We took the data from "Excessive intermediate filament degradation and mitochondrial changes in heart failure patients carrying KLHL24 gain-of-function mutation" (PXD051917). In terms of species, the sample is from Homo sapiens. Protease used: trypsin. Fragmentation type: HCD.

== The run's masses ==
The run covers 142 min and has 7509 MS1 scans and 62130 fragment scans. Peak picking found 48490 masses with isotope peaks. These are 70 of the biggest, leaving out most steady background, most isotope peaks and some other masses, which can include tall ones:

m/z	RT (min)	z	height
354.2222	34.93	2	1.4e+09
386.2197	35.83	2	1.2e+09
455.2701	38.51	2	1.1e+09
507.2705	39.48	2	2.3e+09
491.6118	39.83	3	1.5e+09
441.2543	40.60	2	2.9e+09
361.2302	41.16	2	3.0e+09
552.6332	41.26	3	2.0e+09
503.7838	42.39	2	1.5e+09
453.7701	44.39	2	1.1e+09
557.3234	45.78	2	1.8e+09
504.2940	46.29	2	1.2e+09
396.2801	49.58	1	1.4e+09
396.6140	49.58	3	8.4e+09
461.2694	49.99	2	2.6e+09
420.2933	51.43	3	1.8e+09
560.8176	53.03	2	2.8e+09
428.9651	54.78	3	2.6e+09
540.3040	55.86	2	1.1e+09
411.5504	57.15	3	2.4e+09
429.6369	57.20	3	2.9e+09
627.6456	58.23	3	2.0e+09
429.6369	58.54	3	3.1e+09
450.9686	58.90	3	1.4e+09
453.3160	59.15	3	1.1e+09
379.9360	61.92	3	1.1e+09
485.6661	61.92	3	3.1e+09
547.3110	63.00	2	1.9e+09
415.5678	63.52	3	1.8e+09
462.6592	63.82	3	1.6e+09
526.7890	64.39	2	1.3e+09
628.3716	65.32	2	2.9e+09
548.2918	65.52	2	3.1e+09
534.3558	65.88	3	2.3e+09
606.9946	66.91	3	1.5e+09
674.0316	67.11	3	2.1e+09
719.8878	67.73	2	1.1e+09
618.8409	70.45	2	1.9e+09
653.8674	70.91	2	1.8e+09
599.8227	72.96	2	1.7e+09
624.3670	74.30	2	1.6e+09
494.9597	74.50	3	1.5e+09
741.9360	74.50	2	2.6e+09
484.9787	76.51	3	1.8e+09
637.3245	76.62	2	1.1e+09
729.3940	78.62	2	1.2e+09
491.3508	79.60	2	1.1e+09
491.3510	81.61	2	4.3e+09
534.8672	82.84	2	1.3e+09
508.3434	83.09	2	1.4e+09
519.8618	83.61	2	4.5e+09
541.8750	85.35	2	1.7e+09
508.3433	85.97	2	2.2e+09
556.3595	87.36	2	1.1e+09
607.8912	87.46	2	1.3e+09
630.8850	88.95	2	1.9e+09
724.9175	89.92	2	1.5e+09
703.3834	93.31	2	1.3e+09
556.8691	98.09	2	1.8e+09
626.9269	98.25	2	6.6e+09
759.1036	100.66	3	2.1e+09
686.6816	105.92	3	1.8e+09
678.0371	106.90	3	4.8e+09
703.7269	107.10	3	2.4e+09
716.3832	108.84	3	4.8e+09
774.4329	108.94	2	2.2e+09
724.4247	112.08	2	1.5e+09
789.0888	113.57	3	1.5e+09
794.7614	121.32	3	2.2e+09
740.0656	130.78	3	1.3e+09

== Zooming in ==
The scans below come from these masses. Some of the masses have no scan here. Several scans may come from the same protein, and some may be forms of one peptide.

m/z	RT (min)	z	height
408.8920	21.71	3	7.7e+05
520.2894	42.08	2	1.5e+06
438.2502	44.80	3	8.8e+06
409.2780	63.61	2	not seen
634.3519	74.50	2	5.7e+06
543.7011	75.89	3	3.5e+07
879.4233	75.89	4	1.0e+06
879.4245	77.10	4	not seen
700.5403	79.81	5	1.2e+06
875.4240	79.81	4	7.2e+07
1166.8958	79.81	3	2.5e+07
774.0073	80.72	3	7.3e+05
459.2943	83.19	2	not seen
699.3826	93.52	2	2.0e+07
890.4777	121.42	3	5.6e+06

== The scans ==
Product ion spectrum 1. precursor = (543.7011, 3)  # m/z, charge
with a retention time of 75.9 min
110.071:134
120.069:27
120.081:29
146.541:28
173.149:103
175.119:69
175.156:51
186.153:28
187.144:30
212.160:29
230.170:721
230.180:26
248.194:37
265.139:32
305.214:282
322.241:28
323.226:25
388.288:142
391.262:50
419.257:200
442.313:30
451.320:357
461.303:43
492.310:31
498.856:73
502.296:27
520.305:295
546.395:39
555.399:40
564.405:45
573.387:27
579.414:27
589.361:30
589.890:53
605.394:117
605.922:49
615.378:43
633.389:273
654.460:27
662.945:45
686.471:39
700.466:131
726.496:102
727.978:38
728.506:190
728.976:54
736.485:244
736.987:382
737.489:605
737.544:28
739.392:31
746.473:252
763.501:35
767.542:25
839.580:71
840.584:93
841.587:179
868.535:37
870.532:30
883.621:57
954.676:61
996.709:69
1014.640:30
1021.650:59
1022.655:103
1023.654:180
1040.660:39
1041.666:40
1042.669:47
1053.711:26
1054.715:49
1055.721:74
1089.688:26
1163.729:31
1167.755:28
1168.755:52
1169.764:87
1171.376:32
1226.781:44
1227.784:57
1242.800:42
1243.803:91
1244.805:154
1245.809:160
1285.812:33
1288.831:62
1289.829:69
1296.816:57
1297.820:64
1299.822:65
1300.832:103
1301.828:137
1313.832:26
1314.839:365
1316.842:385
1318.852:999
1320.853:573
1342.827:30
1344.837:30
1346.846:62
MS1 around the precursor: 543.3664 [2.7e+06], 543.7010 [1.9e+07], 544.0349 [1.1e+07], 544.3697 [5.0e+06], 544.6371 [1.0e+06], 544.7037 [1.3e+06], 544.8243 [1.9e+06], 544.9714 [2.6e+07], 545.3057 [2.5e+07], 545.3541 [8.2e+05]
Candidate peptides: unknown

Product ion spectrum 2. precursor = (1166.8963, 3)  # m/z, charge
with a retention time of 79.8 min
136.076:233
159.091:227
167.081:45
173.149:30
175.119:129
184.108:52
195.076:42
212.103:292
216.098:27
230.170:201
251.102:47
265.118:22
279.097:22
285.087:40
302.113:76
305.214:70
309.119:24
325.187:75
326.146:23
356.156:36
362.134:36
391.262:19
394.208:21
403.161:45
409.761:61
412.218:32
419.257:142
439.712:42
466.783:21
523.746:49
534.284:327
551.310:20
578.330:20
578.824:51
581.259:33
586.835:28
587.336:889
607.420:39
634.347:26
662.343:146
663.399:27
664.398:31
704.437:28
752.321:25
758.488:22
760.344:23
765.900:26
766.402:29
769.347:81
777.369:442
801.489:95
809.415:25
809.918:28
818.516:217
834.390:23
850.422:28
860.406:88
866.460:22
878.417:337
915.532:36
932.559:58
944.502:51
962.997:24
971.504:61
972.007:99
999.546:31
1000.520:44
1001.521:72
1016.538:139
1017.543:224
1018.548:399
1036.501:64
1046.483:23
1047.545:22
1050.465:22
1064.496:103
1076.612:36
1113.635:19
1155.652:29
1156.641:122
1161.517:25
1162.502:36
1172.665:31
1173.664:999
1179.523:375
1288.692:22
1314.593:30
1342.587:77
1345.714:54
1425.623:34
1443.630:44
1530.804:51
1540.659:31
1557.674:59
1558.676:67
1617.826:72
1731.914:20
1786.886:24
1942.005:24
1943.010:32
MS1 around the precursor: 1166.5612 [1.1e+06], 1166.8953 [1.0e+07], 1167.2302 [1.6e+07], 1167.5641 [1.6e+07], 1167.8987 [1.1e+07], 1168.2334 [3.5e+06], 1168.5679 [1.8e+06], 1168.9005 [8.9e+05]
Candidate peptides:
  [+304.2071]-NDQDTWDYTNPNLSGQGDPGSNPNK[+304.2071]R, probability 0.99
Assignments: 1173.66 y8; 587.34 y8²⁺; 777.37 b4; 1179.52 b7; 878.42 b5; 534.28 b2; 212.10 int(NP); 136.08 Imm-Y; 159.09 Imm-W; 818.52 y4; 662.34 b3; 419.26 b1; 175.12 y1; 1156.64 y8-NH3; 1064.50 b6; 972.01 y16²⁺ iso1; 801.49 y4-NH3; 860.41 b5-H2O; 1342.59 b8; 302.11 int(WD); 325.19 int(PNL); 1617.83 y13; 305.21 intact tag; 1558.68 b10 iso1; 1036.50 a6; 971.50 y16²⁺; 409.76 y4²⁺; 1557.67 b10; 932.56 y5; 1345.71 y10; 184.11 int(NP-CO); 1530.80 y12; 578.82 y8-NH3²⁺; 251.10 int(DY-CO); 403.16 int(DTW); 1443.63 b9; 607.42 y2; 356.16 int(PGSN); 1076.61 y7; 1162.50 b7-NH3; 915.53 y5-NH3; 1425.62 b9-H2O; 412.22 int(PNLS); 1943.01 y16 iso1; 1540.66 b10-NH3; 1314.59 a8; 766.40 y12²⁺ iso1; 1155.65 y8-H2O; 850.42 a5; 704.44 y3-NH3; 809.92 y13²⁺ iso1; 216.10 int(TN); 765.90 y12²⁺; 634.35 a3; 809.42 y13²⁺; 1161.52 b7-H2O; 963.00 y16-NH3²⁺; 1942.01 y16; 1046.48 b6-H2O; 326.15 int(NPN); 760.34 b4-NH3; 279.10 int(DY); 265.12 int(YT); 1288.69 y9; 466.78 y5²⁺; 578.33 y8-H2O²⁺; 391.26 a1

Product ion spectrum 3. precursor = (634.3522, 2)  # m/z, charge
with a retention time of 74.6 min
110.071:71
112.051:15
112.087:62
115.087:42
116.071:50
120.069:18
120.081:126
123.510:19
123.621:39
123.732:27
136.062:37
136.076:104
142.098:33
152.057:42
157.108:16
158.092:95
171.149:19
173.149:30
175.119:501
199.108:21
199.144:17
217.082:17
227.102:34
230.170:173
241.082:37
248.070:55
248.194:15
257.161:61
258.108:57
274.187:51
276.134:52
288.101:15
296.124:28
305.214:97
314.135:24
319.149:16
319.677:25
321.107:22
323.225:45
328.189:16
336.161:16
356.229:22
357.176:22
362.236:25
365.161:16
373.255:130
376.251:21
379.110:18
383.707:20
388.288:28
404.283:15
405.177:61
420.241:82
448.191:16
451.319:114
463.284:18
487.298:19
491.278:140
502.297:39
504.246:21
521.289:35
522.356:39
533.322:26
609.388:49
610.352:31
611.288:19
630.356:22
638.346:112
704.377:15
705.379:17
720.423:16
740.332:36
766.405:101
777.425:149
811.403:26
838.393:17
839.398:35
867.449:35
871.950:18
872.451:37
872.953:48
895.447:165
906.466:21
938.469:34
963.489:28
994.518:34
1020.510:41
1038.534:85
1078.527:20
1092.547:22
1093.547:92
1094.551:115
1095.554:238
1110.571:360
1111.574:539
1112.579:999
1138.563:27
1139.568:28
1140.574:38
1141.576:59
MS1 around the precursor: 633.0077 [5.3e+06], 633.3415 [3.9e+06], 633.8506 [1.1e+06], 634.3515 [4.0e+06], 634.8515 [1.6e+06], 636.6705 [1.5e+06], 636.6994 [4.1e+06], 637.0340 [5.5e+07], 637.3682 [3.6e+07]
Candidate peptides:
  [+304.2071]-GEFQEVVR, probability 0.99
Assignments: 175.12 y1; 895.45 b5; 777.43 y6; 491.28 b2; 373.26 y3; 120.08 Imm-F; 638.35 b3; 766.41 b4; 305.21 intact tag; 158.09 y1-NH3; 112.09 Imm-R-NH3; 405.18 int(EFQ); 257.16 y2-NH3; 274.19 y2; 502.30 y4; 867.45 a5; 994.52 b6; 610.35 a3; 362.24 b1; 356.23 y3-NH3; 357.18 int(QEV); 630.36 y5; 504.25 int(FQEV); 906.47 y7; 463.28 a2; 157.11 y1-H2O; 328.19 int(EVV)

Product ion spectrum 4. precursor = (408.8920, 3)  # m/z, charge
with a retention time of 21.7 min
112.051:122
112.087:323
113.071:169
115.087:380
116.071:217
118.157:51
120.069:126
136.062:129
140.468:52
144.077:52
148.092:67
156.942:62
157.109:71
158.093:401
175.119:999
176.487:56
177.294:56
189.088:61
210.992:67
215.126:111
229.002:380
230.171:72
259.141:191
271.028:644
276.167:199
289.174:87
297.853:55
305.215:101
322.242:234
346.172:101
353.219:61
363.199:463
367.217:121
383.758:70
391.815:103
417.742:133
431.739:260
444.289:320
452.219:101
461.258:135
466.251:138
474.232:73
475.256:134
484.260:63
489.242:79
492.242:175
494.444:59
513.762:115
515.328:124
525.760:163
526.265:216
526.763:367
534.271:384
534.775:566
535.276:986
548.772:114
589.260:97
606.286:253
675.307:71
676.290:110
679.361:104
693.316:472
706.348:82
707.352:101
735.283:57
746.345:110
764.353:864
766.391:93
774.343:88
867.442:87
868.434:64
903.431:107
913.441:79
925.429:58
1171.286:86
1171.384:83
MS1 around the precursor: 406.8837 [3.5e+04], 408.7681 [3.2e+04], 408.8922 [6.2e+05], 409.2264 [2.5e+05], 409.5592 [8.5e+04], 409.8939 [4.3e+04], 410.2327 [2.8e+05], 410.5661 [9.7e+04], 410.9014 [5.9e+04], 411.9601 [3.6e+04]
Candidate peptides:
  [+304.2071]-RASNESTR, probability 0.99
Assignments: 175.12 y1; 764.35 y7; 693.32 y6; 363.20 y3; 158.09 y1-NH3; 112.09 Imm-R-NH3; 431.74 b5²⁺; 606.29 y5; 276.17 y2; 259.14 y2-NH3; 492.24 y4; 466.25 b6-H2O²⁺; 475.26 b6²⁺; 515.33 b2-NH3; 367.22 b4²⁺; 746.35 y7-H2O; 676.29 y6-NH3; 305.22 intact tag; 346.17 y3-NH3; 589.26 y5-NH3; 474.23 y4-H2O; 157.11 y1-H2O; 675.31 y6-H2O

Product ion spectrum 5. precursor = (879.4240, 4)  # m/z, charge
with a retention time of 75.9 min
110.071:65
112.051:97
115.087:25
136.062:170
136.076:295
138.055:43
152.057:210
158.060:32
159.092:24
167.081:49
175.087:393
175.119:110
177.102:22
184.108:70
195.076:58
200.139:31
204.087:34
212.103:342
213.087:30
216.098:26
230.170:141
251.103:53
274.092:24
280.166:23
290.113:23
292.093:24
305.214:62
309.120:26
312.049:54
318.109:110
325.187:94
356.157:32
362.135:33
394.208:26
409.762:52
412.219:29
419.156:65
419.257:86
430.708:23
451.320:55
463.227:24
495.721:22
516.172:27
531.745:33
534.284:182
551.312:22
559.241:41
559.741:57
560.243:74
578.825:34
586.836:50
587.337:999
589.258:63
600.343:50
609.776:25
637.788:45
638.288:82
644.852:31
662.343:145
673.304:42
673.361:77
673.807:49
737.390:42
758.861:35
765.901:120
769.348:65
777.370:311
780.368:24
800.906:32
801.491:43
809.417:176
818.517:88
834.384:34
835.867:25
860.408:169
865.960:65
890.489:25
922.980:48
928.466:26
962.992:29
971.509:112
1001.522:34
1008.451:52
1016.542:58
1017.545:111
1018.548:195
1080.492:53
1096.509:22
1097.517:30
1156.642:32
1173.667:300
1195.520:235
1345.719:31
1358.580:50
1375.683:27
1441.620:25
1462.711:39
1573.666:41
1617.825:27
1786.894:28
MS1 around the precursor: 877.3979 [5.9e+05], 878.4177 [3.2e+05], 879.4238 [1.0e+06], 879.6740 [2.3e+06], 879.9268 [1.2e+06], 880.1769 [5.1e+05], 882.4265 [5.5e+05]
Compared with scan 2, this peptide measures about 16.00 Da heavier. Shared peaks include that scan's y4²⁺, y8, y8²⁺, y10, y12²⁺, y13, y13²⁺ and y16²⁺. Moved by the same mass: scan 2's b6 to 1080.49, b7 to 1195.52, b8 to 1358.58, b10 to 1573.67.
Candidate peptides:
  [+304.2071]-NDQDTW[+15.9949]DYTNPNLSGQGDPGSNPNK[+304.2071]R, probability 0.75
  anything else, probability 0.25
Assignments: 587.34 y8²⁺; 212.10 int(NP); 777.37 b4; 1173.67 y8; 136.08 Imm-Y; 1195.52 b7; 534.28 b2; 809.42 y13²⁺; 860.41 b5-H2O; 662.34 b3; 765.90 y12²⁺; 971.51 y16²⁺; 318.11 int(W[+15.9949]D); 175.12 y1; 325.19 int(PNL); 818.52 y4; 419.26 b1; 673.36 y10²⁺; 184.11 int(NP-CO); 865.96 y14²⁺; 419.16 int(DTW[+15.9949]); 305.21 intact tag; 1080.49 b6; 409.76 y4²⁺; 1358.58 b8; 922.98 y15²⁺; 801.49 y4-NH3; 737.39 y11²⁺; 1573.67 b10; 578.83 y8-NH3²⁺; 1156.64 y8-NH3; 800.91 y13-NH3²⁺; 356.16 int(PGSN); 644.85 y9²⁺; 1345.72 y10; 213.09 int(DP); 412.22 int(PNLS); 962.99 y16-NH3²⁺; 1617.83 y13; 216.10 int(TN); 1441.62 b9-H2O; 159.09 Imm-W; 290.11 int(W[+15.9949]D-CO)

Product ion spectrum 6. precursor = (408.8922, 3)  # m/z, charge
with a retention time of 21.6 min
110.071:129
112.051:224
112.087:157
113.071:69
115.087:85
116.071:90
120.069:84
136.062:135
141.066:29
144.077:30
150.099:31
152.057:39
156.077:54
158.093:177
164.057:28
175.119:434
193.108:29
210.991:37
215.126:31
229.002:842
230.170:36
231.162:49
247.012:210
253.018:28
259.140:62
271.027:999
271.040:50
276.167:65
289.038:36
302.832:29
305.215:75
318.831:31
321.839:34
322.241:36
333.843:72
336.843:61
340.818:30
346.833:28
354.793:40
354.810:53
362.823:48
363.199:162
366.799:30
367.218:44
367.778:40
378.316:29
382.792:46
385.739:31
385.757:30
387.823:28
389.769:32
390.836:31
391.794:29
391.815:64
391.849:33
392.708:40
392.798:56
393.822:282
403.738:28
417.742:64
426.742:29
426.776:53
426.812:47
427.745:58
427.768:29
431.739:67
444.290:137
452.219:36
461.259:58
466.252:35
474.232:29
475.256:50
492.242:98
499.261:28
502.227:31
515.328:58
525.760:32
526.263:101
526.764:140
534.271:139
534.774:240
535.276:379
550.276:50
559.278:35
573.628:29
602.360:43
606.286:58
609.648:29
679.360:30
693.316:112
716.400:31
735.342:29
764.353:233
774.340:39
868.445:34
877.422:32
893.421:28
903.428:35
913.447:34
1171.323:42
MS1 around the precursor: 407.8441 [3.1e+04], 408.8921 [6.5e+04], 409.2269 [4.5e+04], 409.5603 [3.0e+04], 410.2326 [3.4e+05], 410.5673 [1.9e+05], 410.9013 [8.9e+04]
Same precursor as scan 4 and at about the same time. Shared peaks include that scan's b6²⁺, y1, y2, y3, y4, y5, y6 and y7.
Candidate peptides:
  [+304.2071]-RASNESTR, probability 0.99
Assignments: 175.12 y1; 764.35 y7; 158.09 y1-NH3; 363.20 y3; 112.09 Imm-R-NH3; 693.32 y6; 492.24 y4; 305.22 intact tag; 431.74 b5²⁺; 276.17 y2; 259.14 y2-NH3; 515.33 b2-NH3; 606.29 y5; 475.26 b6²⁺; 231.16 b1²⁺; 367.22 b4²⁺; 602.36 b3-NH3; 466.25 b6-H2O²⁺; 716.40 b4-NH3; 474.23 y4-H2O

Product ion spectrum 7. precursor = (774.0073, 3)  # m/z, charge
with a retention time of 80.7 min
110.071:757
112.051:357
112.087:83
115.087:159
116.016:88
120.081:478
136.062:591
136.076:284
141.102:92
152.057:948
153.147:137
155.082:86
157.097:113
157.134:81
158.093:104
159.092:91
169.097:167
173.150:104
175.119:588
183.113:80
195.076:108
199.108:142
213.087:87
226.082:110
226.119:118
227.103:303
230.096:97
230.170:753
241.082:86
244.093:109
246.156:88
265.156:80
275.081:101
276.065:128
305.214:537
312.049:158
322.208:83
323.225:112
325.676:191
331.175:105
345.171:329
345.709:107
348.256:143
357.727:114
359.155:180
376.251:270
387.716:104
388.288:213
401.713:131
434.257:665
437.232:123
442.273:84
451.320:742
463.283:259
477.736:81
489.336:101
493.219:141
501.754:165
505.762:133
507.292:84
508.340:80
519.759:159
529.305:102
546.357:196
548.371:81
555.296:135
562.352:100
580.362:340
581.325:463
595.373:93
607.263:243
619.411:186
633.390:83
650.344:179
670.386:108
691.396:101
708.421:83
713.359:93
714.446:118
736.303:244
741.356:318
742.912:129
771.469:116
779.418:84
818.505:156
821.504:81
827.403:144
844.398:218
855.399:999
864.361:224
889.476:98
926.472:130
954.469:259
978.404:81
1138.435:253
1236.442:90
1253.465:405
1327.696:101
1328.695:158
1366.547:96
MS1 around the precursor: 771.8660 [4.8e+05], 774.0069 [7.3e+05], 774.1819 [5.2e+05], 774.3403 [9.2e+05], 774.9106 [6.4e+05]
Candidate peptides:
  [+304.2071]-EFC[+57.0215]NVIDC[+57.0215]NQENSC[+57.0215]AR, probability 0.99
Assignments: 855.40 b4; 434.26 b1; 175.12 y1; 305.21 intact tag; 120.08 Imm-F; 581.33 b2; 1253.47 y10; 741.36 b3; 954.47 b5; 1138.44 y9; 736.30 y6; 607.26 y5; 864.36 y7; 827.40 a4; 493.22 y4; 926.47 a5; 158.09 y1-NH3; 1366.55 y11; 713.36 a3; 1236.44 y10-NH3; 246.16 y2; 112.09 Imm-R-NH3; 978.40 y8

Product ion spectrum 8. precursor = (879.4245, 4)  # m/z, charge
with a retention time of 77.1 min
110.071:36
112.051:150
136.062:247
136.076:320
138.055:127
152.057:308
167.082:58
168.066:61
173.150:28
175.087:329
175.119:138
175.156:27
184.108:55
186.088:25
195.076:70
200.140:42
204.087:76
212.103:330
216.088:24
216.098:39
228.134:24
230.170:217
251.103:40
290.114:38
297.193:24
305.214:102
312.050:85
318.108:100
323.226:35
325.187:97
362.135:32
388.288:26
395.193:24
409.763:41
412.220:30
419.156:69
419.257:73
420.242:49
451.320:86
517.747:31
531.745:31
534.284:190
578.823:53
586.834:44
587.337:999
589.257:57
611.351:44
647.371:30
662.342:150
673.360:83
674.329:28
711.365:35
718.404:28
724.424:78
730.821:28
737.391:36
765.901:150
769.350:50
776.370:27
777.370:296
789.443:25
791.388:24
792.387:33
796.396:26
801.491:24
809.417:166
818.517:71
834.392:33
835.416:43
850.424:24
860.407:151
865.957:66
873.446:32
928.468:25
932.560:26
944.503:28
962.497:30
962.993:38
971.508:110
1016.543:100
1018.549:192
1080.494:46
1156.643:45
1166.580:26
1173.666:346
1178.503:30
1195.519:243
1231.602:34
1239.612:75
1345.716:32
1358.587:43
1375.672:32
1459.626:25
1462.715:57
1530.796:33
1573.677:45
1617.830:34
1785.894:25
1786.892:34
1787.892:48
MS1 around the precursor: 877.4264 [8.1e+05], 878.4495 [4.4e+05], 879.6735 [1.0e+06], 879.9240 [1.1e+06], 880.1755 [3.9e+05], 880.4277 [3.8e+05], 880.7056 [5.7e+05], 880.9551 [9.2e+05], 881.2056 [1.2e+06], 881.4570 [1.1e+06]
Against scan 2, the neutral mass is about 16.00 Da heavier. Shared peaks include scan 2's y8, y8²⁺, y10, y12, y12²⁺, y13, y13²⁺ and y16²⁺. Shifted by that mass: that scan's b6 to 1080.49, b7 to 1195.52, b8 to 1358.59, b9 to 1459.63, b10 to 1573.68.
Candidate peptides:
  [+304.2071]-NDQDTW[+15.9949]DYTNPNLSGQGDPGSNPNK[+304.2071]R, probability 0.75
  anything else, probability 0.25
Assignments: 587.34 y8²⁺; 1173.67 y8; 212.10 int(NP); 136.08 Imm-Y; 777.37 b4; 1195.52 b7; 534.28 b2; 809.42 y13²⁺; 860.41 b5-H2O; 765.90 y12²⁺; 662.34 b3; 175.12 y1; 971.51 y16²⁺; 305.21 intact tag; 318.11 int(W[+15.9949]D); 325.19 int(PNL); 673.36 y10²⁺; 419.26 b1; 818.52 y4; 419.16 int(DTW[+15.9949]); 865.96 y14²⁺; 184.11 int(NP-CO); 578.82 y8-NH3²⁺; 1080.49 b6; 1156.64 y8-NH3; 1573.68 b10; 1358.59 b8; 200.14 int(NL-CO); 409.76 y4²⁺; 216.10 int(TN); 290.11 int(W[+15.9949]D-CO); 962.99 y16-NH3²⁺; 737.39 y11²⁺; 1617.83 y13; 1530.80 y12; 1345.72 y10; 412.22 int(PNLS); 962.50 y16-H2O²⁺; 1178.50 b7-NH3; 932.56 y5; 186.09 int(GQ); 1459.63 b9; 228.13 int(NL); 801.49 y4-NH3

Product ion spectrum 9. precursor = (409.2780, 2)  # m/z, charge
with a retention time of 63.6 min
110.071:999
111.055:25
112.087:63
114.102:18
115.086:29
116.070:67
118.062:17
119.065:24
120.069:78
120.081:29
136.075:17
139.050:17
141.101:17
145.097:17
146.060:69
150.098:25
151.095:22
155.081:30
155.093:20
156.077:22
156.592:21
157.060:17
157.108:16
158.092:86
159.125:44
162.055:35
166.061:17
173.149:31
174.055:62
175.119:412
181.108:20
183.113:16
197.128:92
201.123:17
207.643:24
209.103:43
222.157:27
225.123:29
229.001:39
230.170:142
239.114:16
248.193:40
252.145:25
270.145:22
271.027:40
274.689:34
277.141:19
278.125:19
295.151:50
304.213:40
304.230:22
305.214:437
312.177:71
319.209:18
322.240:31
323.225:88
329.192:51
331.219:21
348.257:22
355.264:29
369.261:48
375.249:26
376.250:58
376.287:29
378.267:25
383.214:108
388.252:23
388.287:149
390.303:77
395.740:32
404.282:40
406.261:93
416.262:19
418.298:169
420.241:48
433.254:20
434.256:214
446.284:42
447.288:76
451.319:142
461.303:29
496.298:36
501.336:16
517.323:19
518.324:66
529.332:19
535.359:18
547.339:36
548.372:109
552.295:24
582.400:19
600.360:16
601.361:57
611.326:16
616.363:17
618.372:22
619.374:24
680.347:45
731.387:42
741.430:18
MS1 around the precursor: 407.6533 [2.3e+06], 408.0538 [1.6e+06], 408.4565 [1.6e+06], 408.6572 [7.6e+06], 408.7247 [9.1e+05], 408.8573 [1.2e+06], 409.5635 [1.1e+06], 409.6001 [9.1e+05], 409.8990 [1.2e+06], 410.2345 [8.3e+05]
Candidate peptides: unknown

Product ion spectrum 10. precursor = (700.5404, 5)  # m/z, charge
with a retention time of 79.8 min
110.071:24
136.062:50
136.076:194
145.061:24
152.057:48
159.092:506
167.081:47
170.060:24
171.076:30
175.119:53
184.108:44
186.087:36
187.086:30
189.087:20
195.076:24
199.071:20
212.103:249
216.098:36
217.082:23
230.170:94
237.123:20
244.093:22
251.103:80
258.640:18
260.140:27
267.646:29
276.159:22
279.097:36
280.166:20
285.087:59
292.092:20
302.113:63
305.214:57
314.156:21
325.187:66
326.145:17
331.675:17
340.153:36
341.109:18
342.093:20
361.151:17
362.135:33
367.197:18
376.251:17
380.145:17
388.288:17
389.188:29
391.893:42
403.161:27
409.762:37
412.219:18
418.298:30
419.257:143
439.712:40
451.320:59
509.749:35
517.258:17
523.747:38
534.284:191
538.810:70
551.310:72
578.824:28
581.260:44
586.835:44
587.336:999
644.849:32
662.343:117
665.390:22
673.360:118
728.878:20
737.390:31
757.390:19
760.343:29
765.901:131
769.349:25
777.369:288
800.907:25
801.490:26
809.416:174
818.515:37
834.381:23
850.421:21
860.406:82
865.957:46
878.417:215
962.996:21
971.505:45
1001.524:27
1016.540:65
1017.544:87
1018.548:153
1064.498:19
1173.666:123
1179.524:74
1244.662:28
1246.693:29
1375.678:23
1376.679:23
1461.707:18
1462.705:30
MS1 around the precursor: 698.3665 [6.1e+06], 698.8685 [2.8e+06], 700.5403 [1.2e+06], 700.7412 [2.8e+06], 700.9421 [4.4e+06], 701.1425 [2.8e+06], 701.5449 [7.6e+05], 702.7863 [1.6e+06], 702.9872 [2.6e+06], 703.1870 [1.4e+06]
The same neutral mass as scan 2, at another charge and at about the same time. Recurring here: that scan's y1, y4, y4²⁺, y8, y8²⁺, y12²⁺, y13²⁺ and y16²⁺.
Candidate peptides:
  [+304.2071]-NDQDTWDYTNPNLSGQGDPGSNPNK[+304.2071]R, probability 0.99
Assignments: 587.34 y8²⁺; 159.09 Imm-W; 777.37 b4; 212.10 int(NP); 878.42 b5; 136.08 Imm-Y; 534.28 b2; 809.42 y13²⁺; 419.26 b1; 765.90 y12²⁺; 1173.67 y8; 673.36 y10²⁺; 662.34 b3; 860.41 b5-H2O; 251.10 int(DY-CO); 1179.52 b7; 538.81 y7²⁺; 325.19 int(PNL); 302.11 int(WD); 305.21 intact tag; 175.12 y1; 865.96 y14²⁺; 971.51 y16²⁺; 184.11 int(NP-CO); 391.89 y8³⁺; 818.52 y4; 409.76 y4²⁺; 186.09 int(GQ); 216.10 int(TN); 279.10 int(DY); 362.14 int(DYT-H2O); 644.85 y9²⁺; 737.39 y11²⁺; 760.34 b4-NH3; 578.82 y8-NH3²⁺; 403.16 int(DTW); 801.49 y4-NH3; 800.91 y13-NH3²⁺; 145.06 int(SG); 217.08 int(DT); 244.09 int(DQ); 850.42 a5; 963.00 y16-NH3²⁺; 199.07 int(DT-H2O); 728.88 y11-NH3²⁺; 189.09 int(DT-CO); 757.39 y12-NH3²⁺; 1064.50 b6; 412.22 int(PNLS); 326.15 int(NPN); 380.15 int(DYT); 517.26 b2-NH3

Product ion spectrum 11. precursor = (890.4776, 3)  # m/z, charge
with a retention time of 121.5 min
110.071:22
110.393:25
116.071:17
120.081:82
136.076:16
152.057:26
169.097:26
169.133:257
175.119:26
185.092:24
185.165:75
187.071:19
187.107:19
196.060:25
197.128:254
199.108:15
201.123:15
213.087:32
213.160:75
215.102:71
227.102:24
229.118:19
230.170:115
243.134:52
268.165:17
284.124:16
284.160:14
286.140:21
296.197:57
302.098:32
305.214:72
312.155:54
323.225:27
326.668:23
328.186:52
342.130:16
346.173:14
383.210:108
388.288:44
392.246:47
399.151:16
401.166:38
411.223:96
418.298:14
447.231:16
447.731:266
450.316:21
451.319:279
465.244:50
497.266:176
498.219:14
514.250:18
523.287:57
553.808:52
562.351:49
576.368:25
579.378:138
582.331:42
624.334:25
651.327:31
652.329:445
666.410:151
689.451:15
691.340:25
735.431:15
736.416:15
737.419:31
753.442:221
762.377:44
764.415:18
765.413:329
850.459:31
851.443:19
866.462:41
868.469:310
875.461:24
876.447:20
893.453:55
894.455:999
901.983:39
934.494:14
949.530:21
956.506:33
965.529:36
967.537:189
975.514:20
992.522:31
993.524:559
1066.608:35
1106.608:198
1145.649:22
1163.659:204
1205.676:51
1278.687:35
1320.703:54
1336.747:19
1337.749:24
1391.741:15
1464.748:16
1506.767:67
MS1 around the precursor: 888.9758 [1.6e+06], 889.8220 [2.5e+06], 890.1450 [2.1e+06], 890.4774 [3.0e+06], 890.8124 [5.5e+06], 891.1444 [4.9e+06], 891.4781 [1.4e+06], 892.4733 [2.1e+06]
Candidate peptides:
  [+304.2071]-SMEIEVLVDADPVVDSSQK[+304.2071], probability 0.99
Assignments: 894.46 b5; 993.52 b6; 652.33 b3; 765.41 b4; 868.47 y5; 451.32 y1; 169.13 int(PV-CO); 197.13 int(PV); 753.44 y4; 1163.66 y8; 1106.61 b7; 967.54 y6; 666.41 y3; 579.38 y2; 411.22 int(DPVV); 213.16 int(VL); 185.17 int(VL-CO); 305.21 intact tag; 215.10 int(VD); 1506.77 b11; 523.29 b2; 296.20 int(PVV); 312.16 int(DPV); 1320.70 b9; 243.13 int(EI); 328.19 int(LVD); 1205.68 b8; 562.35 y2-NH3; 392.25 b1; 582.33 y8²⁺; 866.46 a5; 401.17 int(VDAD); 965.53 a6; 1278.69 y9; 1066.61 y7; 302.10 int(DAD); 213.09 int(DP); 737.42 a4; 850.46 y5-H2O; 624.33 a3; 185.09 int(DP-CO); 1145.65 y8-H2O; 949.53 y6-H2O; 286.14 int(VDA); 876.45 b5-H2O; 975.51 b6-H2O; 229.12 int(EV); 187.07 int(DA); 851.44 y5-NH3; 187.11 int(VD-CO); 1464.75 y11; 399.15 int(DADP); 284.12 int(ADP); 735.43 y4-H2O; 201.12 int(EV-CO); 736.42 y4-NH3; 1391.74 b10

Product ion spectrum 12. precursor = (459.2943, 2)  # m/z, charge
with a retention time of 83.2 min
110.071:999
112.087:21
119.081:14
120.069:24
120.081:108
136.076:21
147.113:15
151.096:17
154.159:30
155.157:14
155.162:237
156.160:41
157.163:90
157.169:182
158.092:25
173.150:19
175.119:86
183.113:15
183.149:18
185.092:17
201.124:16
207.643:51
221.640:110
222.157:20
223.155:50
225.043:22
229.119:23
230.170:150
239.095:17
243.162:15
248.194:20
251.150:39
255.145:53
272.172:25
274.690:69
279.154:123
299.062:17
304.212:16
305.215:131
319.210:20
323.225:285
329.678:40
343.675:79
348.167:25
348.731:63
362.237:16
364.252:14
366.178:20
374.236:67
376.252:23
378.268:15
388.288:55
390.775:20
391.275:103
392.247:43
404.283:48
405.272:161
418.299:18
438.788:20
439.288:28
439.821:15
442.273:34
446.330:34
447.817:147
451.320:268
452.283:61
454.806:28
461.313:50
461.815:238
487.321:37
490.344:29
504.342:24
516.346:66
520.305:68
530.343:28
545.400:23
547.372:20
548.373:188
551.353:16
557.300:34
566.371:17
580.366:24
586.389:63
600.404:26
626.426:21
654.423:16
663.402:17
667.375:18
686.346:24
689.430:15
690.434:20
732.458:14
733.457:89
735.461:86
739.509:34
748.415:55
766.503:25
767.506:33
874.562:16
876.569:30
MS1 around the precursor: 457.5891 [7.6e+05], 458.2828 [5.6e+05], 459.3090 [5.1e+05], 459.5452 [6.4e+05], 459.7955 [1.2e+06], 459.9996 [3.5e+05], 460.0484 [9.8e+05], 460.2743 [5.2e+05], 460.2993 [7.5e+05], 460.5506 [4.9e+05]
Candidate peptides: unidentified

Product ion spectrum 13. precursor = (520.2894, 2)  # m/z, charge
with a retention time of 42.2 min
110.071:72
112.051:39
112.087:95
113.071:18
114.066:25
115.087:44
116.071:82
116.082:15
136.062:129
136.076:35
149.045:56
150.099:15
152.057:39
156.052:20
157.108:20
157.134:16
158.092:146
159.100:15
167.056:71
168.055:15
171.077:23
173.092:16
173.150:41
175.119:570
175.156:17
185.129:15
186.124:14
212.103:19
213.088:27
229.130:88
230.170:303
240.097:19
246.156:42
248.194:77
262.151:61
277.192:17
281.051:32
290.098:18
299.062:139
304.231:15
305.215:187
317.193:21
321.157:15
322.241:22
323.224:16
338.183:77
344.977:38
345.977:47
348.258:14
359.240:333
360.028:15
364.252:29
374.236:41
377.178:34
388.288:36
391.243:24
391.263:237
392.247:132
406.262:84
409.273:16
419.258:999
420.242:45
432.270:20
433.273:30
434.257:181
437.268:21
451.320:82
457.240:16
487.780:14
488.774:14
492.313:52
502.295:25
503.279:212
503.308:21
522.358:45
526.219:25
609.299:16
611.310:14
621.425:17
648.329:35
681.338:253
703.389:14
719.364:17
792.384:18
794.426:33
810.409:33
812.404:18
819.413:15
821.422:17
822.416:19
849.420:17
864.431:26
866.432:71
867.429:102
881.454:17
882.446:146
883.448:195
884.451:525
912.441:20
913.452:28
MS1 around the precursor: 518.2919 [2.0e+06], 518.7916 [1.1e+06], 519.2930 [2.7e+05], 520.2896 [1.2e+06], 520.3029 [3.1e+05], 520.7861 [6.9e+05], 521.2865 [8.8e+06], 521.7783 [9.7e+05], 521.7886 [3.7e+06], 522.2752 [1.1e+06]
Candidate peptides:
  [+304.2071]-SSSDIAR, probability 0.45
  [+304.2071]-SSSDLAR, probability 0.45
  anything else, probability 0.10
Leucine and isoleucine cannot be told apart here.
Assignments for the leading candidate: 175.12 y1; 359.24 y3; 681.34 b4; 305.22 intact tag; 158.09 y1-NH3; 392.25 b1; 112.09 Imm-R-NH3; 229.13 y2-NH3; 246.16 y2; 648.33 y6; 794.43 b5; 364.25 a1; 157.11 y1-H2O; 290.10 int(SSD); 457.24 y4-NH3

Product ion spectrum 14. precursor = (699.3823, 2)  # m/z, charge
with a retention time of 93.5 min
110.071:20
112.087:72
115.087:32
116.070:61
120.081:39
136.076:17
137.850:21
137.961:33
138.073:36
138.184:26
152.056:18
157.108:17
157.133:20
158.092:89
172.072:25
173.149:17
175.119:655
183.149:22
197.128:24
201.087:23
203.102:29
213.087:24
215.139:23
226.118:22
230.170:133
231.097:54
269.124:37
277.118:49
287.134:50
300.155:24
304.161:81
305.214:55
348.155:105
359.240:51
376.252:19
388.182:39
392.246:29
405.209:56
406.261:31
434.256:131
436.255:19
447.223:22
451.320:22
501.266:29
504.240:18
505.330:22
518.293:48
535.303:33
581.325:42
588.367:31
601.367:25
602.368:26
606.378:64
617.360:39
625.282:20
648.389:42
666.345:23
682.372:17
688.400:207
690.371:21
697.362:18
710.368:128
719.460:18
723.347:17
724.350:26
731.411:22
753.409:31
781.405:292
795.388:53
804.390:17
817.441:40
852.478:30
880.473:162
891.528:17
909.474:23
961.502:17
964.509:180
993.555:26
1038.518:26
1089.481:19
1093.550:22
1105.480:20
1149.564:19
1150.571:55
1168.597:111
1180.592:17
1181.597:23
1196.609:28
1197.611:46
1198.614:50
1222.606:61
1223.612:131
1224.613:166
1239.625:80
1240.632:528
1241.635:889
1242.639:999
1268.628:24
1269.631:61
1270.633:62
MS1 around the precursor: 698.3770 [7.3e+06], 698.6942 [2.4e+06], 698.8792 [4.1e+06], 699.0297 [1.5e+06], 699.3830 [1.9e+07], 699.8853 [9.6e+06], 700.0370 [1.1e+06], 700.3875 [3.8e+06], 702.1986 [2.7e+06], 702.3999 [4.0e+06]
Candidate peptides:
  [+304.2071]-EFEAVLTER, probability 0.99
Assignments: 175.12 y1; 781.41 b4; 688.40 y6; 964.51 y8; 880.47 b5; 434.26 b1; 710.37 b3; 348.16 int(FEA); 158.09 y1-NH3; 304.16 y2; 112.09 Imm-R-NH3; 405.21 y3; 305.21 intact tag; 287.13 y2-NH3; 518.29 y4; 581.33 b2; 817.44 y7; 120.08 Imm-F; 617.36 y5; 388.18 y3-NH3; 753.41 a4; 406.26 a1; 852.48 a5; 501.27 y4-NH3; 993.56 b6; 300.16 int(EAV); 447.22 int(FEAV); 690.37 prec-H2O²⁺; 682.37 a3; 157.11 y1-H2O
Looks chimeric with: [+304.2071]-MTEELEALR (2+, m/z 698.38): 359.24 y3; 601.37 y5; 666.35 b3; 795.39 b4

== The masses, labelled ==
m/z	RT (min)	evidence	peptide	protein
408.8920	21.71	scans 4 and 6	[+304.2071]-RASNESTR	TBL2
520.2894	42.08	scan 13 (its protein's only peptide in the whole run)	[+304.2071]-SSSDIAR (I or L uncertain)	PHC1 (or a close relative) (rests on one peptide)
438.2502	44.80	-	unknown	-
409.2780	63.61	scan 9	unknown	-
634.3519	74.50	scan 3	[+304.2071]-GEFQEVVR	TBL2 (or a close relative)
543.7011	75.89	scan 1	unknown	-
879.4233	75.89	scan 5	[+304.2071]-NDQDTW[+15.9949]DYTNPNLSGQGDPGSNPNK[+304.2071]R (uncertain)	HNRNPL, if the peptide is right
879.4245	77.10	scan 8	[+304.2071]-NDQDTW[+15.9949]DYTNPNLSGQGDPGSNPNK[+304.2071]R (uncertain)	HNRNPL, if the peptide is right
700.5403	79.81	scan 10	[+304.2071]-NDQDTWDYTNPNLSGQGDPGSNPNK[+304.2071]R	HNRNPL
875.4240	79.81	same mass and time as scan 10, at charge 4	[+304.2071]-NDQDTWDYTNPNLSGQGDPGSNPNK[+304.2071]R	HNRNPL
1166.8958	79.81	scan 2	[+304.2071]-NDQDTWDYTNPNLSGQGDPGSNPNK[+304.2071]R	HNRNPL
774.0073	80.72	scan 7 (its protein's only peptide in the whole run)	[+304.2071]-EFC[+57.0215]NVIDC[+57.0215]NQENSC[+57.0215]AR	MBIP (rests on one peptide)
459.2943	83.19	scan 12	unknown	-
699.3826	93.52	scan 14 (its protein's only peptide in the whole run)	[+304.2071]-EFEAVLTER	CCDC127 (rests on one peptide)
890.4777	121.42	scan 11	[+304.2071]-SMEIEVLVDADPVVDSSQK[+304.2071]	ACOT7

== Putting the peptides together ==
- Scans 3, 4 and 6: 2 peptides of Transducin beta-like protein 2 (TBL2, Q9Y4P3). These scans cover residues 264-271 and 418-425 of its 447 residues. 1 of the peptides could also come from a close relative.